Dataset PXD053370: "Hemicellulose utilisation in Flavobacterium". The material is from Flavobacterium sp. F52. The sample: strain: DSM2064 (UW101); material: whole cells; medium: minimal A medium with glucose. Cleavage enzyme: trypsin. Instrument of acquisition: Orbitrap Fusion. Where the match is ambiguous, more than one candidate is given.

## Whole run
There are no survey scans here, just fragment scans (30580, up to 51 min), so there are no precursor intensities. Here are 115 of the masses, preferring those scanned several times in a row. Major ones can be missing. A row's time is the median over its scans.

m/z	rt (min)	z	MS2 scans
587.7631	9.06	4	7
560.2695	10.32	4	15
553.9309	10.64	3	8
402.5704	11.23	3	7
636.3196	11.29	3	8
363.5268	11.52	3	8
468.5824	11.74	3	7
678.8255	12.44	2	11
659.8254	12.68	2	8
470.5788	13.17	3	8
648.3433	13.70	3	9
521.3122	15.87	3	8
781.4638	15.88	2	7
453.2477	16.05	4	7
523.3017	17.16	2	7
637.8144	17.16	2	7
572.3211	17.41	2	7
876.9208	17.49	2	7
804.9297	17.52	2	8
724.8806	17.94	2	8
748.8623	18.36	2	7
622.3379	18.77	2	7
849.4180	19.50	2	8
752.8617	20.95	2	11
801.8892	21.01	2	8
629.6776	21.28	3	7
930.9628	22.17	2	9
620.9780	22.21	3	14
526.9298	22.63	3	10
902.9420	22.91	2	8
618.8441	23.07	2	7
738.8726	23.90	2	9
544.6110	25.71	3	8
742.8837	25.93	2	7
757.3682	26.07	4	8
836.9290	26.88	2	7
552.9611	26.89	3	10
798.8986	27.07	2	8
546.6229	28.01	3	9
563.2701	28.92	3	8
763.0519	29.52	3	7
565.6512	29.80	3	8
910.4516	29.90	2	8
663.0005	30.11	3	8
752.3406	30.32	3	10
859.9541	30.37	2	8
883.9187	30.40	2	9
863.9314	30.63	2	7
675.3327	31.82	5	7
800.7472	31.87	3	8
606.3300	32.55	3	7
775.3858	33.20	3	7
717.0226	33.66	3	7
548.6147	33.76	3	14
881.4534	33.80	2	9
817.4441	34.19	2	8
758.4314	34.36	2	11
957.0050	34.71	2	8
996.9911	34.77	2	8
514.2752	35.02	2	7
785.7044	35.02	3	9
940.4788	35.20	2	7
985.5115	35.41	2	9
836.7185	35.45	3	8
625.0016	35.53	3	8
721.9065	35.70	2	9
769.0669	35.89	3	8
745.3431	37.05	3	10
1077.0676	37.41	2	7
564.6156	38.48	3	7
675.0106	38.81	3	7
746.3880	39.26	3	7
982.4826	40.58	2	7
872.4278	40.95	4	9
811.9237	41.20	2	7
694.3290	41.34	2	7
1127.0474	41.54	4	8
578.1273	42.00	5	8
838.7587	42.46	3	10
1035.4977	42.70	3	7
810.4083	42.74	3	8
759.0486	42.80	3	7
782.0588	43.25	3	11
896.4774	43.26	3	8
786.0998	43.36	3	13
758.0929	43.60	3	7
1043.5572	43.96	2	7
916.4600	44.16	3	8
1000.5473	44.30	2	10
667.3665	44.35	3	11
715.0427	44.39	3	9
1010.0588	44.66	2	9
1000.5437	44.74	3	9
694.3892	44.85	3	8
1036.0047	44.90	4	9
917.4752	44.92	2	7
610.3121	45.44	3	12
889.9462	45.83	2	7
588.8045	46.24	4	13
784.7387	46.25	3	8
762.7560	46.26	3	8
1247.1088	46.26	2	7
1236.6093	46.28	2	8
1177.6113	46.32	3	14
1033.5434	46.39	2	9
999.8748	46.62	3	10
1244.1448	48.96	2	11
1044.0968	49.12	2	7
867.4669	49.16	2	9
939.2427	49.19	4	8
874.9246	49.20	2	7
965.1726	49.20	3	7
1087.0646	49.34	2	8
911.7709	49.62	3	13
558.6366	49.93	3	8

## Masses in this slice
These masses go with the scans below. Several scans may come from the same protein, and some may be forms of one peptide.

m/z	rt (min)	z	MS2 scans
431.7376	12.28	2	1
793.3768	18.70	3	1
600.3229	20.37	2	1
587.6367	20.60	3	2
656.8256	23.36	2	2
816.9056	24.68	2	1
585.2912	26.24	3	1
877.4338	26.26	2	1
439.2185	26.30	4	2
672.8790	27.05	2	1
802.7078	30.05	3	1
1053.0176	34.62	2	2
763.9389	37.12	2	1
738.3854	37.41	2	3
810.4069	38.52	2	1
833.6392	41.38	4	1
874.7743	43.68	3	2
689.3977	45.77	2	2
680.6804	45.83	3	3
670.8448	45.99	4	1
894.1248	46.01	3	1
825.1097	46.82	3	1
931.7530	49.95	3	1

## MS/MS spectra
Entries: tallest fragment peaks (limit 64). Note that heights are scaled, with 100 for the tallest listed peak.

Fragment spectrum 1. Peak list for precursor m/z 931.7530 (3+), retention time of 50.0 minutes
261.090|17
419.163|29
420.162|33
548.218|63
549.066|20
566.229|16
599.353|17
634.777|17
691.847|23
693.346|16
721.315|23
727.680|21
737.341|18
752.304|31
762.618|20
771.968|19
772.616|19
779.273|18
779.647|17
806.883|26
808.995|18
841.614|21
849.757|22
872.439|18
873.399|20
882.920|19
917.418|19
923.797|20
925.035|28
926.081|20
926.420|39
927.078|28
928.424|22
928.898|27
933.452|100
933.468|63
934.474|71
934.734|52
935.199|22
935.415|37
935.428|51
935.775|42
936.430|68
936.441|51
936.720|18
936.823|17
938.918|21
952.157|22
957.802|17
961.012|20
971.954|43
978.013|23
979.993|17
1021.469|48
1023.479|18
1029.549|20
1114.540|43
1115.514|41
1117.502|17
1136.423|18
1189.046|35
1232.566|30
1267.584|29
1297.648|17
Peak labels:
935.428: y15^2
1021.469: y17^2 +TA
261.090: b2 +ME
419.163: b4 +AS
566.229: b5 +F
752.304: b6 +W
872.439: y7-H2O
873.399: y7-NH3
1115.514: y9-H2O
926.420: y15-H2O^2
548.218: b5-H2O
926.081: precursor-NH3^3
Shortlist:
1) MEASFWTAEEIDLHQDLTDWNNK (weak)

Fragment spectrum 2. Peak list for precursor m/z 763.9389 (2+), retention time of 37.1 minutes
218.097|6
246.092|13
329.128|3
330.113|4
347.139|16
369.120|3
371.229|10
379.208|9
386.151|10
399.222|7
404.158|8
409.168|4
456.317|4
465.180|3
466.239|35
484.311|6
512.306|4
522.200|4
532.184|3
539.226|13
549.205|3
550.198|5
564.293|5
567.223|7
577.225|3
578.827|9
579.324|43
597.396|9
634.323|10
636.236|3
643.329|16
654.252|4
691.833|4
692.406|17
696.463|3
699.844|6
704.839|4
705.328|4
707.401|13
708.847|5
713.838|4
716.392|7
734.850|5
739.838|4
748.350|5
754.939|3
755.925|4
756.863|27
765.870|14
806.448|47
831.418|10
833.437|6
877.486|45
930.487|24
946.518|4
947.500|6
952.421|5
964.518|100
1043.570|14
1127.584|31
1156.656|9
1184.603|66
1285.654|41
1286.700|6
Peak labels:
716.392: y6
831.418: y7 +D
930.487: y8 +V
1043.570: y9 +I
1156.656: y10 +I
578.827: y10^2
707.401: y12^2 +KE
371.229: b3 +IKE
484.311: b4 +I
597.396: b5 +I
696.463: b6 +V
456.317: a4
754.939: precursor-H2O^2
Shortlist:
1) IKEIIVDALDIER (strong)

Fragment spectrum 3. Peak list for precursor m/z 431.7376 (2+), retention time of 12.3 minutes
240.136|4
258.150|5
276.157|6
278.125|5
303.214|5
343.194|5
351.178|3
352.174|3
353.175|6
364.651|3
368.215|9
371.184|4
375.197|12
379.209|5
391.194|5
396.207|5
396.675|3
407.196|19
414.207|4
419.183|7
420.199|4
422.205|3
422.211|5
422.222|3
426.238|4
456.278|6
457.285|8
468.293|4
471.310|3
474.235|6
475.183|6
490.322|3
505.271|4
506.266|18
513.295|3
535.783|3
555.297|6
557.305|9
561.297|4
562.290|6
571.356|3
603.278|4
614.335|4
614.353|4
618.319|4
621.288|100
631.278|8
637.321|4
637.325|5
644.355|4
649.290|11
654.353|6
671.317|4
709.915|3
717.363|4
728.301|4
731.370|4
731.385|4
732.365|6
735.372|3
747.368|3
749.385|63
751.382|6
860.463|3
Peak labels:
276.157: y2 +EK
407.196: y3 +M
506.266: y4 +V
621.288: y5 +D
749.385: y6 +K
375.197: y6^2
456.278: b4
603.278: y5-H2O
731.370: y6-H2O
732.365: y6-NH3
474.235: int. KDVM
475.183: int. DVME
Shortlist:
1) LKDVMEK (very strong)

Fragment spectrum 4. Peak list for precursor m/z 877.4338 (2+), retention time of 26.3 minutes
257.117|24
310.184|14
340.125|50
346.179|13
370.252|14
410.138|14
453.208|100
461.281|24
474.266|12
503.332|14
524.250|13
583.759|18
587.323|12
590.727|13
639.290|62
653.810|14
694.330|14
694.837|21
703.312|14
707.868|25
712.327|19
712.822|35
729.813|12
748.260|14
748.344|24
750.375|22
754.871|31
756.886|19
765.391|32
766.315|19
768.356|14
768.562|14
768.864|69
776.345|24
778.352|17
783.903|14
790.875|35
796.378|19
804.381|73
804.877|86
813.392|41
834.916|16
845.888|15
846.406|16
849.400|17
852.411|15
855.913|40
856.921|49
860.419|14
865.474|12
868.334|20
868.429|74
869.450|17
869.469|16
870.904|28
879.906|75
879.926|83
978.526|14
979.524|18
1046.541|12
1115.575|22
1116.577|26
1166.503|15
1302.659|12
Peak labels:
978.526: y8
1115.575: y9 +H
707.868: y11^2 +LW
765.391: y12^2 +D
340.125: b3 +SHD
453.208: b4 +L
639.290: b5 +W
776.345: b6 +H
1166.503: b9 +NEF
583.759: b9^2
712.327: b11^2 +KE
768.864: b12^2 +L
804.381: b13^2 +A
756.886: y12-NH3^2
703.312: b11-H2O^2
868.429: precursor-H2O^2
804.877: b13^2 isotope
1116.577: y9 isotope
Shortlist:
1) SHDLWHNEFKELAK (very strong)

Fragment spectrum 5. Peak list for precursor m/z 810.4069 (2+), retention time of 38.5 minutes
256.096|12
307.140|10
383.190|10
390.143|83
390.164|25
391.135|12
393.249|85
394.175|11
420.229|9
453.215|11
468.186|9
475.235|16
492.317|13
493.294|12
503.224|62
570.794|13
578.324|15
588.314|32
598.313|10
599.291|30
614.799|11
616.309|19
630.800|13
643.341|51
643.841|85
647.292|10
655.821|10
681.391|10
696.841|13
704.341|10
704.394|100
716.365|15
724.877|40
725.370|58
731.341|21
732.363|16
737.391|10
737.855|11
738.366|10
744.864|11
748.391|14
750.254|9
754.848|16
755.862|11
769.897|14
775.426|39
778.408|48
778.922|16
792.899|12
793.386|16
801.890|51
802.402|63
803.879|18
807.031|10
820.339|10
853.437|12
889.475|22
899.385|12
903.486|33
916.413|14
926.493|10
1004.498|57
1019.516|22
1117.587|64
Peak labels:
393.249: y3 +FVK
492.317: y4 +V
704.394: y6 +PD
775.426: y7 +A
889.475: y8 +N
1004.498: y9 +D
1117.587: y10 +L
390.143: b3 +M(ox)QN
503.224: b4 +L
616.309: b5 +L
731.341: b6 +D
916.413: b8 +NA
599.291: b5-NH3
899.385: b8-NH3
475.235: a4
588.314: a5
778.408: precursor-CH4SO^2
801.890: precursor-NH3^2
383.190: int. APDV
Shortlist:
1) M(ox)QNLLDNAPDVFVK (very strong)

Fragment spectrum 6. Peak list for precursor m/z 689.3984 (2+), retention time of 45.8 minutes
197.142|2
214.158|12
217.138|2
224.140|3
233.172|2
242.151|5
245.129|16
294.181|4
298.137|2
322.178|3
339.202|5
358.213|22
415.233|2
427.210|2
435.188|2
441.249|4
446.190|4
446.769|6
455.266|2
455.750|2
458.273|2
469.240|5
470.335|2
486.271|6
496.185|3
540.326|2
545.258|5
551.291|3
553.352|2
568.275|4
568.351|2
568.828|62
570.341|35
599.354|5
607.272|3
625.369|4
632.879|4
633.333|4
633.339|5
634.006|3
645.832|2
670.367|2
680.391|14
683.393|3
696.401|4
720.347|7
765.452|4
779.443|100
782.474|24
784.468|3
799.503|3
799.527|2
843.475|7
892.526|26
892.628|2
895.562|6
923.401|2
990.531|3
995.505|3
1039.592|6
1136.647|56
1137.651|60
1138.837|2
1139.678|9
Peak labels:
294.181: y2 +FK
441.249: y3 +F
779.443: y6 +PIQ
892.526: y7 +L
446.769: y7^2
1039.592: y8 +F
1136.647: y9 +P
568.828: y9^2
625.369: y10^2 +I
242.151: b2 +QI
339.202: b3 +P
486.271: b4 +F
599.354: b5 +L
696.401: b6 +P
224.140: b2-H2O
322.178: b3-NH3
469.240: b4-NH3
458.273: a4
680.391: precursor-H2O^2
245.129: int. PF
358.213: int. IPF
455.266: int. PFLP
568.351: int. PFLPI
633.339: int. PIQFF
1137.651: y9 isotope
Shortlist:
1) QIPFLPIQFFK (very strong)

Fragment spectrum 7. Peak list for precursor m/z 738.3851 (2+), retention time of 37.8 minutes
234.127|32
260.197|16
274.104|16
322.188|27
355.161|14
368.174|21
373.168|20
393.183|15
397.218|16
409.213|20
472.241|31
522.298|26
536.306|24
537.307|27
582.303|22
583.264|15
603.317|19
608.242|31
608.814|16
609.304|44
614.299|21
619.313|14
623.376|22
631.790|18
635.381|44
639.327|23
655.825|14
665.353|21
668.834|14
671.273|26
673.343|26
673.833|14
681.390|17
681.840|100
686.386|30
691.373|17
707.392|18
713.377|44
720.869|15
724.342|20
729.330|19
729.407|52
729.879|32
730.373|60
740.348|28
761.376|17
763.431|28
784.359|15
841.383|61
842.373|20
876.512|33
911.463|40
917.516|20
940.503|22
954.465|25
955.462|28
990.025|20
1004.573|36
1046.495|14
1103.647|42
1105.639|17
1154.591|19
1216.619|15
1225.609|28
Peak labels:
393.183: y3 +SMR
671.273: y5 +YD
784.359: y6 +L
841.383: y7 +G
954.465: y8 +L
1154.591: y10 +SI
1225.609: y11 +A
681.840: y12^2 +H
322.188: b3 +IHA
409.213: b4 +S
522.298: b5 +I
635.381: b6 +L
729.879: precursor-NH3^2
955.462: y8 isotope
Shortlist:
1) IHASILGLYDSMR (very strong)

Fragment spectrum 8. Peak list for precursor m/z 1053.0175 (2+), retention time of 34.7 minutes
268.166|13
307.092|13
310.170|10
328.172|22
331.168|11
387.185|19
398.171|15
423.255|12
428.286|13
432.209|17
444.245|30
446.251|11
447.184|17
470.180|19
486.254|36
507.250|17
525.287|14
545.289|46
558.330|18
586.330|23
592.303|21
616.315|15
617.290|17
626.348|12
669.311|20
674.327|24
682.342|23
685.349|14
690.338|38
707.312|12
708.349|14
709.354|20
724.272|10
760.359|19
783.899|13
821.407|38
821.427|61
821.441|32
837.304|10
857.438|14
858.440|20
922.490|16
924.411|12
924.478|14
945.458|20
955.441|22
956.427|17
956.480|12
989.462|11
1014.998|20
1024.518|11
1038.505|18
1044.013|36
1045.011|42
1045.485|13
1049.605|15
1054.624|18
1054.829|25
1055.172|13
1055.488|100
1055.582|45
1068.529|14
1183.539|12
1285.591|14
Peak labels:
310.170: y2 +YK
423.255: y3 +L
682.342: y6 +SGD
955.441: y9 +GSE
1068.529: y10 +I
1183.539: y11 +D
331.168: b3 +SDK
444.245: b4 +I
545.289: b5 +T
708.349: b6 +Y
821.441: b7 +L
922.490: b8 +T
690.338: b6-H2O
1044.013: precursor-H2O^2
387.185: int. TDIG
Shortlist:
1) SDKITYLTDIGSESGDLYK (very strong)

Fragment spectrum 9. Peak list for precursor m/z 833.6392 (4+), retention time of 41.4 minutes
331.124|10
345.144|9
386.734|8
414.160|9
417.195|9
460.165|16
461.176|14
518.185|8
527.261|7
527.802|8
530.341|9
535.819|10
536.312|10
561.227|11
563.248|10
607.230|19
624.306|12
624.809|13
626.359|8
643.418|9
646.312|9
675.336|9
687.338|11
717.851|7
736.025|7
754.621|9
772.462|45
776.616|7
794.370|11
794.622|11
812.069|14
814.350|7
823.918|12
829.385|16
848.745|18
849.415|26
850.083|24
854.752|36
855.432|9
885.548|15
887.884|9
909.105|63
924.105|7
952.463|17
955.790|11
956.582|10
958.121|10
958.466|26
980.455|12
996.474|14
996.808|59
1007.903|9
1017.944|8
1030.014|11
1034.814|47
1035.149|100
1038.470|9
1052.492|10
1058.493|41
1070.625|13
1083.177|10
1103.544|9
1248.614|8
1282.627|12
Peak labels:
530.341: y4
643.418: y5 +L
772.462: y6 +E
386.734: y6^2
885.548: y7 +I
956.582: y8 +A
1070.625: y9 +N
535.819: y9^2
1030.014: y18^2
1103.544: y19^2 +F
736.025: y19^3
812.069: y21^3 +DI
854.752: y22^3 +Q
909.105: y23^3 +Y
958.121: y24^3 +F
996.474: y25^3 +D
1034.814: y26^3 +D
1058.493: y27^3 +A
345.144: b4
460.165: b5 +D
607.230: b6 +F
952.463: y17-H2O^2
829.385: precursor-NH3^4
331.124: int. ENS
527.261: int. IFHE
1035.149: y26^3 isotope
Shortlist:
1) SAADDFYQDIFHENSGTEYANAIELVQKR (very strong)

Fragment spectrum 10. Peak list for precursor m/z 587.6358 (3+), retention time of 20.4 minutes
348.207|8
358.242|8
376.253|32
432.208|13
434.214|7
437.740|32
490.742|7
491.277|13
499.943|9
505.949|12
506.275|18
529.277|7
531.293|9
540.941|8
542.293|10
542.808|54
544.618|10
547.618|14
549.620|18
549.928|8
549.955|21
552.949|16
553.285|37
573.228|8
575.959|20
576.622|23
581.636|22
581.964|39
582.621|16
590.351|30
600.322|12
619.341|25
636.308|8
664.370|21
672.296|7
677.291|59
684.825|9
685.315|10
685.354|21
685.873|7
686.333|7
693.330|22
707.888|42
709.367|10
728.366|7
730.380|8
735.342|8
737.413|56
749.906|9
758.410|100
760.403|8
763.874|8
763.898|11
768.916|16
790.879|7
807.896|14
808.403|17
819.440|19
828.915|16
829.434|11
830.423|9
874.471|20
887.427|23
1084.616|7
Peak labels:
376.253: y3 +TKK
491.277: y4 +D
590.351: y5 +V
737.413: y6 +F
874.471: y7 +H
437.740: y7^2
1084.616: y9 +PL
542.808: y9^2
600.322: y10^2 +D
664.370: y11^2 +K
707.888: y12^2 +S
758.410: y13^2 +T
549.620: y14^3 +M
677.291: b6
887.427: b8 +PL
693.330: b12^2
807.896: b14^2 +TK
358.242: y3-H2O
749.906: y13-NH3^2
684.825: b12-NH3^2
735.342: b13-NH3^2
581.636: precursor-H2O^3
581.964: precursor-NH3^3
432.208: int. TSKD
709.367: int. PLHFVD
549.955: y14^3 isotope
808.403: b14^2 isotope
Shortlist:
1) NMTSKDPLHFVDTKK (very strong)

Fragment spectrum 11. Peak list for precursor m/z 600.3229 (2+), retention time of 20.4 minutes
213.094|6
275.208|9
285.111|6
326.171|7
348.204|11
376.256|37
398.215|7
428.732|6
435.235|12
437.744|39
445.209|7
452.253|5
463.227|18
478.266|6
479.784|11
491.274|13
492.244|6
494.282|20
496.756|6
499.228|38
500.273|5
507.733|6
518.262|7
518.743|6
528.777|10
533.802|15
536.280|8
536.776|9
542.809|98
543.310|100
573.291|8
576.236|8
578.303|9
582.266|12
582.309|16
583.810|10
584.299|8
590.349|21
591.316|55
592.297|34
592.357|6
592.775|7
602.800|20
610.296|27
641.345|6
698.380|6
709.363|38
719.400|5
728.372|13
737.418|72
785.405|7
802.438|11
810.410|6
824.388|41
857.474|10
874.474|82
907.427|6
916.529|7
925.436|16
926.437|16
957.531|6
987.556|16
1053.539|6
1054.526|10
Relative to scan 10, the neutral mass is about 561.25 Da lighter. Shared peaks include that scan's y3, y4, y5, y6, y7, y7^2 and y9^2. Shifted by that mass: scan 10's b8 to 326.171 (b3 here).
Peak labels:
275.208: y2 +KK
376.256: y3 +T
491.274: y4 +D
590.349: y5 +V
737.418: y6 +F
874.474: y7 +H
437.744: y7^2
987.556: y8 +L
494.282: y8^2
542.809: y9^2 +P
326.171: b3 +DPL
463.227: b4 +H
610.296: b5 +F
709.363: b6 +V
824.388: b7 +D
925.436: b8 +T
1053.539: b9 +K
719.400: y6-H2O
428.732: y7-H2O^2
533.802: y9-H2O^2
907.427: b8-H2O
518.262: b9-H2O^2
435.235: a4
591.316: precursor-H2O^2
348.204: int. PLH
398.215: int. LHF
499.228: int. HFVD
543.310: y9^2 isotope
926.437: b8 isotope
Shortlist:
1) DPLHFVDTKK (very strong)

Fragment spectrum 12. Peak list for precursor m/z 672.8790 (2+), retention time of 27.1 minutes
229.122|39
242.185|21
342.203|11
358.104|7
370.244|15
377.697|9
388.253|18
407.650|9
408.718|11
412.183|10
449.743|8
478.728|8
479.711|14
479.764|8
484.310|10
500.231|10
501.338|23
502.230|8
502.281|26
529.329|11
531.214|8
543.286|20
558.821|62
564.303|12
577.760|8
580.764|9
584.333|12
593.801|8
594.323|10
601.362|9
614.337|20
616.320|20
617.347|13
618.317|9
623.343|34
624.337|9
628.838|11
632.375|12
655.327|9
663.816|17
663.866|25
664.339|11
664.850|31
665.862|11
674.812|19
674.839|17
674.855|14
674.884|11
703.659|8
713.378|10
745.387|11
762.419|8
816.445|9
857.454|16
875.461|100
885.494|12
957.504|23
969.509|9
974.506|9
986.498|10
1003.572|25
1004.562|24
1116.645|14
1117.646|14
Peak labels:
388.253: y3 +QLK
501.338: y4 +I
632.375: y5 +M
875.461: y7 +NE
1003.572: y8 +K
502.281: y8^2
1116.645: y9 +L
558.821: y9^2
623.343: y10^2 +E
229.122: b2 +VE
342.203: b3 +L
584.333: b5 +KN
713.378: b6 +E
957.504: b8 +MI
543.286: b9^2 +Q
242.185: y2-H2O
370.244: y3-H2O
484.310: y4-NH3
857.454: y7-H2O
614.337: y10-H2O^2
663.866: precursor-H2O^2
502.230: int. EMIQ
1117.646: y9 isotope
Shortlist:
1) VELKNEMIQLK (very strong)

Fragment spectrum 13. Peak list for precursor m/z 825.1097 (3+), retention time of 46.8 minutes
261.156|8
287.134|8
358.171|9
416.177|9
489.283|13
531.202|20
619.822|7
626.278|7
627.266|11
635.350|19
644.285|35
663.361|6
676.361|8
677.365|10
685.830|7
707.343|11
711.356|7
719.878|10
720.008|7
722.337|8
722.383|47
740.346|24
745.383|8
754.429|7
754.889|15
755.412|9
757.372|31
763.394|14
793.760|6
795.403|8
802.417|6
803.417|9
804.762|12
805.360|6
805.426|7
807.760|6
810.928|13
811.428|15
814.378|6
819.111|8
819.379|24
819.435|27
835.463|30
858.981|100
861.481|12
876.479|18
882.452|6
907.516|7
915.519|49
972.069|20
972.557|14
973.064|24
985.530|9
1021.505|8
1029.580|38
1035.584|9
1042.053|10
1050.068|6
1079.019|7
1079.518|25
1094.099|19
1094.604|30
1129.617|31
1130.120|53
Peak labels:
261.156: y2 +NK
635.350: y5 +FIN
722.383: y6 +S
835.463: y7 +L
1035.584: y9 +SI
858.981: y15^2
915.519: y16^2 +I
972.069: y17^2 +I
1029.580: y18^2 +D
1094.099: y19^2 +E
1129.617: y20^2 +A
287.134: b3 +TNA
416.177: b4 +E
531.202: b5 +D
644.285: b6 +I
757.372: b7 +I
619.822: b11^2
676.361: b12^2 +L
719.878: b13^2 +S
763.394: b14^2 +S
876.479: b16^2 +IL
1050.068: b19^2 +SFI
358.171: y3-NH3
626.278: b6-H2O
627.266: b6-NH3
740.346: b7-NH3
711.356: b13-NH3^2
754.889: b14-NH3^2
810.928: b15-H2O^2
811.428: b15-NH3^2
819.111: precursor-H2O^3
819.435: precursor-NH3^3
1094.604: y19^2 isotope
1130.120: y20^2 isotope
Shortlist:
1) TNAEDIIPIRDLSSILSFINNK (very strong)

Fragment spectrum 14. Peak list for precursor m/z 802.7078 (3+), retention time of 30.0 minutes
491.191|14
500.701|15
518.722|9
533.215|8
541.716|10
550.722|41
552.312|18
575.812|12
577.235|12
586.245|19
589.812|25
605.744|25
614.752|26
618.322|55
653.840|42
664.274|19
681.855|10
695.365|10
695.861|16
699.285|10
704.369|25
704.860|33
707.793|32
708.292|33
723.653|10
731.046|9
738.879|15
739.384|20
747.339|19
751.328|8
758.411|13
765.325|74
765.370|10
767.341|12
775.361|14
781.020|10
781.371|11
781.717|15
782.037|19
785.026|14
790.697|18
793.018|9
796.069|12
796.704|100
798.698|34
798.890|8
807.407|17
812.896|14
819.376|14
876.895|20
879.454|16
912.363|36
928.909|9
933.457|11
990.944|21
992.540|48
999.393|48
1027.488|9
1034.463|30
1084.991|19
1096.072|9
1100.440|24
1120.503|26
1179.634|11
Peak labels:
664.274: y6
765.325: y7 +T
912.363: y8 +M(ox)
999.393: y9 +S
1100.440: y10 +T
550.722: y10^2
586.245: y11^2 +A
614.752: y12^2 +G
707.793: y13^2 +W
552.312: b5
879.454: b8 +PET
992.540: b9 +L
589.812: b10^2 +W
618.322: b11^2 +G
653.840: b12^2 +A
704.369: b13^2 +T
491.191: y9-H2O^2
518.722: y10-CH4SO^2
541.716: y10-H2O^2
577.235: y11-H2O^2
605.744: y12-H2O^2
699.285: y13-NH3^2
695.365: b13-H2O^2
738.879: b14-H2O^2
781.371: precursor-CH4SO^3
796.704: precursor-H2O^3
695.861: b13-H2O^2 isotope
708.292: y13^2 isotope
739.384: b14-H2O^2 isotope
Shortlist:
1) VTITHPETLWGATSM(ox)TDEDASK (strong)

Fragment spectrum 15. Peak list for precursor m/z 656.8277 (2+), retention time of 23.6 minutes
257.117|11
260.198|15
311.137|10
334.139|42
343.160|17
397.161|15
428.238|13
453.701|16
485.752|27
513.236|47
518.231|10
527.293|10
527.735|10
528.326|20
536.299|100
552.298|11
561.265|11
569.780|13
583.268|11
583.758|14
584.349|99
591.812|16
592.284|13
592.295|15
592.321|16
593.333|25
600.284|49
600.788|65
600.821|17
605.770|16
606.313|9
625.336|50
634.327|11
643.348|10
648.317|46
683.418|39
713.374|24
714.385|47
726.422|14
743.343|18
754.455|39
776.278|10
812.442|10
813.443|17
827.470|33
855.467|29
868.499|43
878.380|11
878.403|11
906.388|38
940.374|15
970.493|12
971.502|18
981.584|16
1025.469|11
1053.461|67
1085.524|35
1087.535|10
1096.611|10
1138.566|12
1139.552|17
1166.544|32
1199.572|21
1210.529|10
Peak labels:
260.198: y2 +IK
726.422: y5 +RYF
855.467: y6 +E
428.238: y6^2
970.493: y7 +D
485.752: y7^2
1085.524: y8 +D
1199.572: y9 +N
600.284: y9^2
343.160: b3 +LND
743.343: b6 +DER
906.388: b7 +Y
453.701: b7^2
1053.461: b8 +F
1166.544: b9 +I
518.231: b8-H2O^2
878.403: a7
1025.469: a8
648.317: precursor-NH3^2
600.788: y9^2 isotope
Shortlist:
1) LNDDERYFIK (very strong)

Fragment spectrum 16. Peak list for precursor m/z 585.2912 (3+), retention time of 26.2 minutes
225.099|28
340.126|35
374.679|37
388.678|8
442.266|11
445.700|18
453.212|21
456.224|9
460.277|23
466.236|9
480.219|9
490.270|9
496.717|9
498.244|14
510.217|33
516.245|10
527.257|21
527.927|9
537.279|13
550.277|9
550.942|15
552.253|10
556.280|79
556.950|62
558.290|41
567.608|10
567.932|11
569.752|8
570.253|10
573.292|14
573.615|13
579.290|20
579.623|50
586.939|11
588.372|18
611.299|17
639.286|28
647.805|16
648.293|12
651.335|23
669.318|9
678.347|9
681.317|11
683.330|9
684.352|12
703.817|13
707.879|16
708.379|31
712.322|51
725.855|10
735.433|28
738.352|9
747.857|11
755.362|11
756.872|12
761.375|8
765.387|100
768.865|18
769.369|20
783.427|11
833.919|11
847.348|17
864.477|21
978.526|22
The same neutral mass as scan 4, in a different charge state and at about the same time. The peaks in common include scan 4's b3, b4, b5, b11^2, b12^2, y8, y11^2 and y12^2.
Peak labels:
460.277: y4
588.372: y5 +K
735.433: y6 +F
864.477: y7 +E
978.526: y8 +N
558.290: y9^2 +H
651.335: y10^2 +W
707.879: y11^2 +L
765.387: y12^2 +D
833.919: y13^2 +H
556.280: y13^3
225.099: b2 +SH
340.126: b3 +D
453.212: b4 +L
639.286: b5 +W
388.678: b6^2 +H
445.700: b7^2 +N
510.217: b8^2 +E
647.805: b10^2 +FK
712.322: b11^2 +E
768.865: b12^2 +L
442.266: y4-H2O
756.872: y12-NH3^2
703.817: b11-NH3^2
579.290: precursor-H2O^3
579.623: precursor-NH3^3
552.253: int. HDLW
769.369: b12^2 isotope
Shortlist:
1) SHDLWHNEFKELAK (very strong)

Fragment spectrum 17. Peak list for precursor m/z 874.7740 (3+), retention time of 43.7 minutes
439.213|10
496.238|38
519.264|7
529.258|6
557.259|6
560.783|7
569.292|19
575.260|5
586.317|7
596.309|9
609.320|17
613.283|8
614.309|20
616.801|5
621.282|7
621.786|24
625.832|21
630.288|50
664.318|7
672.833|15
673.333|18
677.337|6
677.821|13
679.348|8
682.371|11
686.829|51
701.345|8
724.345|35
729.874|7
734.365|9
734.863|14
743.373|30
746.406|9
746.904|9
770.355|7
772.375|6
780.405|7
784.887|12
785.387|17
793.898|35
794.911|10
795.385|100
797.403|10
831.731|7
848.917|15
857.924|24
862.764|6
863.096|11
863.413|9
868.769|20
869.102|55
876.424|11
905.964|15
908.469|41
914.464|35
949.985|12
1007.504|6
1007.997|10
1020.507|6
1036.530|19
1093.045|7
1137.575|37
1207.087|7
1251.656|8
Peak labels:
439.213: y3 +YEK
496.238: y4 +G
609.320: y5 +L
724.345: y6 +D
795.385: y7 +A
908.469: y8 +L
1036.530: y9 +Q
1137.575: y10 +T
569.292: y10^2
625.832: y11^2 +L
682.371: y12^2 +I
746.406: y13^2 +Q
614.309: b5
701.345: b6 +S
772.375: b7 +A
630.288: b11^2
686.829: b12^2 +I
743.373: b13^2 +L
793.898: b14^2 +T
857.924: b15^2 +Q
914.464: b16^2 +L
949.985: b17^2 +A
1007.504: b18^2 +D
560.783: y10-NH3^2
596.309: b5-H2O
557.259: b10-H2O^2
621.282: b11-H2O^2
677.821: b12-H2O^2
734.365: b13-H2O^2
734.863: b13-NH3^2
784.887: b14-H2O^2
785.387: b14-NH3^2
848.917: b15-H2O^2
905.964: b16-NH3^2
586.317: a5
868.769: precursor-H2O^3
869.102: precursor-NH3^3
746.904: y13^2 isotope
1007.997: b18^2 isotope
Shortlist:
1) EKNELSAEETQILTQLADLGYEK (very strong)

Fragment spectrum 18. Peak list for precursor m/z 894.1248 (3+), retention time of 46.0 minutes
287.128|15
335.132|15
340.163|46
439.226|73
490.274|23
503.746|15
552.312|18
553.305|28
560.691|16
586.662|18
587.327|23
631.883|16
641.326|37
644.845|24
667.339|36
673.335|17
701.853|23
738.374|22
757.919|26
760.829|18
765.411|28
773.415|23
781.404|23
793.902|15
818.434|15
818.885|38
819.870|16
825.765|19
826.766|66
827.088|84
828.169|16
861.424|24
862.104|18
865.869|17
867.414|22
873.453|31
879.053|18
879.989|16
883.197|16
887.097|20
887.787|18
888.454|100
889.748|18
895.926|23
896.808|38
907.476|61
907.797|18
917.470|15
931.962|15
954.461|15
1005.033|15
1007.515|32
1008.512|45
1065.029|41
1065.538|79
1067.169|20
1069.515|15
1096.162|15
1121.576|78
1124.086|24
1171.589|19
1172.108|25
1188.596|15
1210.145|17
Peak labels:
818.434: y7
587.327: y10^2 +EII
644.845: y11^2 +D
757.919: y13^2 +LI
907.476: y16^2 +PSD
1007.515: y18^2 +AE
1065.029: y19^2 +D
1121.576: y20^2 +L
340.163: b3 +TTH
439.226: b4 +V
552.312: b5 +L
667.339: b6 +D
738.374: b7 +A
867.414: b8 +E
818.885: b15^2
931.962: b17^2 +II
888.454: precursor-NH3^3
1065.538: y19^2 isotope
Shortlist:
1) TTHVLDAEPSDLIDEIIKEAESVR (strong)

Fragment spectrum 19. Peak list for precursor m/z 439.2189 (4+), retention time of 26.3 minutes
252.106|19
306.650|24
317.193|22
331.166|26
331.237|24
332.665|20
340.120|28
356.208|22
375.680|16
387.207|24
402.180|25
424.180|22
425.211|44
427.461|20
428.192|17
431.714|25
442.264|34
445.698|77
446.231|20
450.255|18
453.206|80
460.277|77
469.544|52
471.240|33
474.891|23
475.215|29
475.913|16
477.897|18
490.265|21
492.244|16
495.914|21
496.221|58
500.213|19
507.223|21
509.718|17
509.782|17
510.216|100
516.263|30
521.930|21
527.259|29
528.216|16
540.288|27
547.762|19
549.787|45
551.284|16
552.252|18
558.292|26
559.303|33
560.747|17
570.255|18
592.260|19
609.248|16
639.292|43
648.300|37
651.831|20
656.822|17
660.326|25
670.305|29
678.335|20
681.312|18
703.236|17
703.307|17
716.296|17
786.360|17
Same neutral mass as scan 16, at another charge and at about the same time. Recurring here: scan 16's b3, b4, b5, b7^2, b8^2, y4 and y9^2.
Peak labels:
331.237: y3 +LAK
460.277: y4 +E
558.292: y9^2
340.120: b3 +SHD
453.206: b4 +L
639.292: b5 +W
445.698: b7^2 +HN
510.216: b8^2 +E
475.215: b11^3 +FKE
442.264: y4-H2O
549.787: y9-NH3^2
703.307: b11-H2O^2
425.211: a4
528.216: int. HNEF
552.252: int. HDLW
Shortlist:
1) SHDLWHNEFKELAK (very strong)

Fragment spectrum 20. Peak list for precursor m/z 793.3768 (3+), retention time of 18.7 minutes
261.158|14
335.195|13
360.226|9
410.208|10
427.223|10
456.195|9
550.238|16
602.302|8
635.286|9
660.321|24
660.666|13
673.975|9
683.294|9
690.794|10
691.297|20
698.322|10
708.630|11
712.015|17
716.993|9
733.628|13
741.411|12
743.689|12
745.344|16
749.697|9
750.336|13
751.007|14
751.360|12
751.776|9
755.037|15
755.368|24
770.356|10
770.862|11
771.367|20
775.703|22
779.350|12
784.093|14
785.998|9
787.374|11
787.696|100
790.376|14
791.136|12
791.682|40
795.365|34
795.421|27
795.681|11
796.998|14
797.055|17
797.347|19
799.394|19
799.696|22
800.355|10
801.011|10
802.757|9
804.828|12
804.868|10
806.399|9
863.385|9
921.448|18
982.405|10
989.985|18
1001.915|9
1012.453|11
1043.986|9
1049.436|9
Peak labels:
261.158: y2 +NK
360.226: y3 +V
755.037: y19^3
690.794: b12^2
750.336: b13-H2O^2
787.374: precursor-H2O^3
787.696: precursor-NH3^3
755.368: y19^3 isotope
Shortlist:
1) DEGVHC(cam)DFAVHLHNHHLVNK (weak)

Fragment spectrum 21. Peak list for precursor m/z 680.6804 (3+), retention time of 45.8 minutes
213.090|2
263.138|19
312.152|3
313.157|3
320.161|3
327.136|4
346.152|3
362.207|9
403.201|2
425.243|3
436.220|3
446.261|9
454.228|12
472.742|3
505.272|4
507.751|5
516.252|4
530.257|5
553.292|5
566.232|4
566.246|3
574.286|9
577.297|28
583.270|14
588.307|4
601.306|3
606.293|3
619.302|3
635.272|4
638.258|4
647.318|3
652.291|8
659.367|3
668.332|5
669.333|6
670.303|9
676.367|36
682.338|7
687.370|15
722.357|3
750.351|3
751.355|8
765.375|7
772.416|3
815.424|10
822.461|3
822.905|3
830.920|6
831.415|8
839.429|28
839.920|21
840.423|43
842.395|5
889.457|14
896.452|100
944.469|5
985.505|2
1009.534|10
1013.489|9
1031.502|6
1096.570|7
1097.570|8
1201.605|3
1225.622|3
Peak labels:
446.261: y4
577.297: y5 +M
676.367: y6 +V
839.429: y7 +Y
896.452: y8 +G
1009.534: y9 +L
505.272: y9^2
1096.570: y10 +S
1225.622: y11 +E
839.920: y15^2
889.457: y16^2 +V
263.138: b2 +VY
362.207: b3 +V
574.286: b5 +PD
687.370: b6 +I
815.424: b7 +Q
944.469: b8 +E
1031.502: b9 +S
1201.605: b11 +LG
668.332: y12-H2O^2
830.920: y15-H2O^2
1013.489: b9-H2O
312.152: int. VPD
320.161: int. GYV
454.228: int. PDIQ
583.270: int. PDIQE
670.303: int. PDIQES
831.415: y15-H2O^2 isotope
1097.570: y10 isotope
Shortlist:
1) VYVPDIQESLGYVMDAIK (very strong)

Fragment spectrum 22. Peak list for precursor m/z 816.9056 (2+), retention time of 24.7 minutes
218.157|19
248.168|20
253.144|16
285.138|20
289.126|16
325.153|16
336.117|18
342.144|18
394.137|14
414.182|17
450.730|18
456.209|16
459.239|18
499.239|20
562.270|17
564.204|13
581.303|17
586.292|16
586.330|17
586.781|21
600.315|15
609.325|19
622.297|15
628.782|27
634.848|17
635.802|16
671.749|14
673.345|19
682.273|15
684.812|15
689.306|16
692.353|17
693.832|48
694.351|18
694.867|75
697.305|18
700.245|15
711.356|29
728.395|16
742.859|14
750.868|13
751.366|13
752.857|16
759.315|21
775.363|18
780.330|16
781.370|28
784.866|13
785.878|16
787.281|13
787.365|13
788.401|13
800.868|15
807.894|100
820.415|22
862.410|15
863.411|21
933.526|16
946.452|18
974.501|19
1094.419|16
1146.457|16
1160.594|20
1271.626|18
Relative to scan 10, this peptide measures about 128.09 Da lighter. Shifted by that mass, divided by the ion's charge: scan 10's y6 to 609.325 (y5 here), y11^2 to 600.315 (y10^2 here), y13^2 to 694.351 (y12^2 here).
Peak labels:
609.325: y5
600.315: y10^2
694.351: y12^2 +TS
562.270: b5
586.292: b10^2
750.868: y13-H2O^2
751.366: y13-NH3^2
684.812: b12-NH3^2
807.894: precursor-H2O^2
Shortlist:
1) NMTSKDPLHFVDTK (strong)

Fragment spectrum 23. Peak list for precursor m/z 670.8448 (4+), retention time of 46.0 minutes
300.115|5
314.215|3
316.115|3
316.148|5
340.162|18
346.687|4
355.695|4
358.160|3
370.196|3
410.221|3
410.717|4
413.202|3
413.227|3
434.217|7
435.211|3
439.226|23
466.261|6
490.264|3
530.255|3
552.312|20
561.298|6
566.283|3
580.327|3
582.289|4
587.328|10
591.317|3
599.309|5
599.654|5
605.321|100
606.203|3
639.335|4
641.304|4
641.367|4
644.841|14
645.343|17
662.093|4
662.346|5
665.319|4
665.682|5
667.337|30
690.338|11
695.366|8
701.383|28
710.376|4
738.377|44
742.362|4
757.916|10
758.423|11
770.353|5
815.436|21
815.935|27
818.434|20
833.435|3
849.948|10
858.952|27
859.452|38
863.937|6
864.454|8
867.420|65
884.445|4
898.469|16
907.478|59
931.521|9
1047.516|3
Same neutral mass as scan 18, in a different charge state and at about the same time. Recurring here: that scan's b6, b7, b8, y7, y10^2, y11^2, y13^2 and y16^2.
Peak labels:
490.264: y4
561.298: y5 +A
690.338: y6 +E
818.434: y7 +K
931.521: y8 +I
466.261: y8^2
587.328: y10^2 +EI
644.841: y11^2 +D
701.383: y12^2 +I
757.916: y13^2 +L
815.436: y14^2 +D
858.952: y15^2 +S
907.478: y16^2 +P
605.321: y16^3
340.162: b3 +TTH
439.226: b4 +V
552.312: b5 +L
667.337: b6 +D
738.377: b7 +A
867.420: b8 +E
434.217: b8^2
849.948: y15-H2O^2
898.469: y16-H2O^2
316.115: int. DAE
316.148: int. SDL
358.160: int. IDE
413.202: int. PSDL
645.343: y11^2 isotope
758.423: y13^2 isotope
815.935: y14^2 isotope
859.452: y15^2 isotope
Shortlist:
1) TTHVLDAEPSDLIDEIIKEAESVR (very strong)

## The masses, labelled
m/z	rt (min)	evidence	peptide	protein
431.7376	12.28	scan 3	LKDVMEK	accD
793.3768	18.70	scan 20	DEGVHC(cam)DFAVHLHNHHLVNK (uncertain)	ribonucleoside-diphosphate reductase (A0A1G5K716), if the peptide is right
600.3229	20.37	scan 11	DPLHFVDTKK	accD
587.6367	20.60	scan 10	NMTSKDPLHFVDTKK	accD
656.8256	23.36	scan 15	LNDDERYFIK	ribonucleoside-diphosphate reductase (A0A1G5K716)
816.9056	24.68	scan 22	NMTSKDPLHFVDTK	accD
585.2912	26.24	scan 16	SHDLWHNEFKELAK	-
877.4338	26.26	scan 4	SHDLWHNEFKELAK	-
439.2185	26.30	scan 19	SHDLWHNEFKELAK	-
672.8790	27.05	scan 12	VELKNEMIQLK	-
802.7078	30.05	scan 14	VTITHPETLWGATSM(ox)TDEDASK	-
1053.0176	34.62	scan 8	SDKITYLTDIGSESGDLYK	-
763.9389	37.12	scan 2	IKEIIVDALDIER	ribonucleoside-diphosphate reductase (A0A1G5K716)
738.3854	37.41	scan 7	IHASILGLYDSMR	-
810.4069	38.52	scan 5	M(ox)QNLLDNAPDVFVK	-
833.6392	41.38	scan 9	SAADDFYQDIFHENSGTEYANAIELVQKR	-
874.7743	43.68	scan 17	EKNELSAEETQILTQLADLGYEK	-
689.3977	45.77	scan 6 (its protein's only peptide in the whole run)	QIPFLPIQFFK	Acyl-protein synthetase, LuxE (A0ABY0M308) (rests on one peptide)
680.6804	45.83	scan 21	VYVPDIQESLGYVMDAIK	-
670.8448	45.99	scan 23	TTHVLDAEPSDLIDEIIKEAESVR	-
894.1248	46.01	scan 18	TTHVLDAEPSDLIDEIIKEAESVR	-
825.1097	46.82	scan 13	TNAEDIIPIRDLSSILSFINNK	-
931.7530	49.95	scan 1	MEASFWTAEEIDLHQDLTDWNNK (uncertain)	ribonucleoside-diphosphate reductase (A0A1G5K716), if the peptide is right

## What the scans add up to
- Scans 2 and 15: 2 peptides of ribonucleoside-diphosphate reductase (nrdB_1, A0A1G5K716, Flavobacterium anhuiense). These scans cover residues 55-64 and 224-236 of its 325 residues. Scans 1 and 20 may belong here too.
- Scans 3, 10, 11 and 22: 4 peptides of Acetyl-coenzyme A carboxylase carboxyl transferase subunit beta (accD, A0AAC9CY31, Flavobacterium anhuiense). These scans cover residues 77-91 and 96-102 of its 285 residues.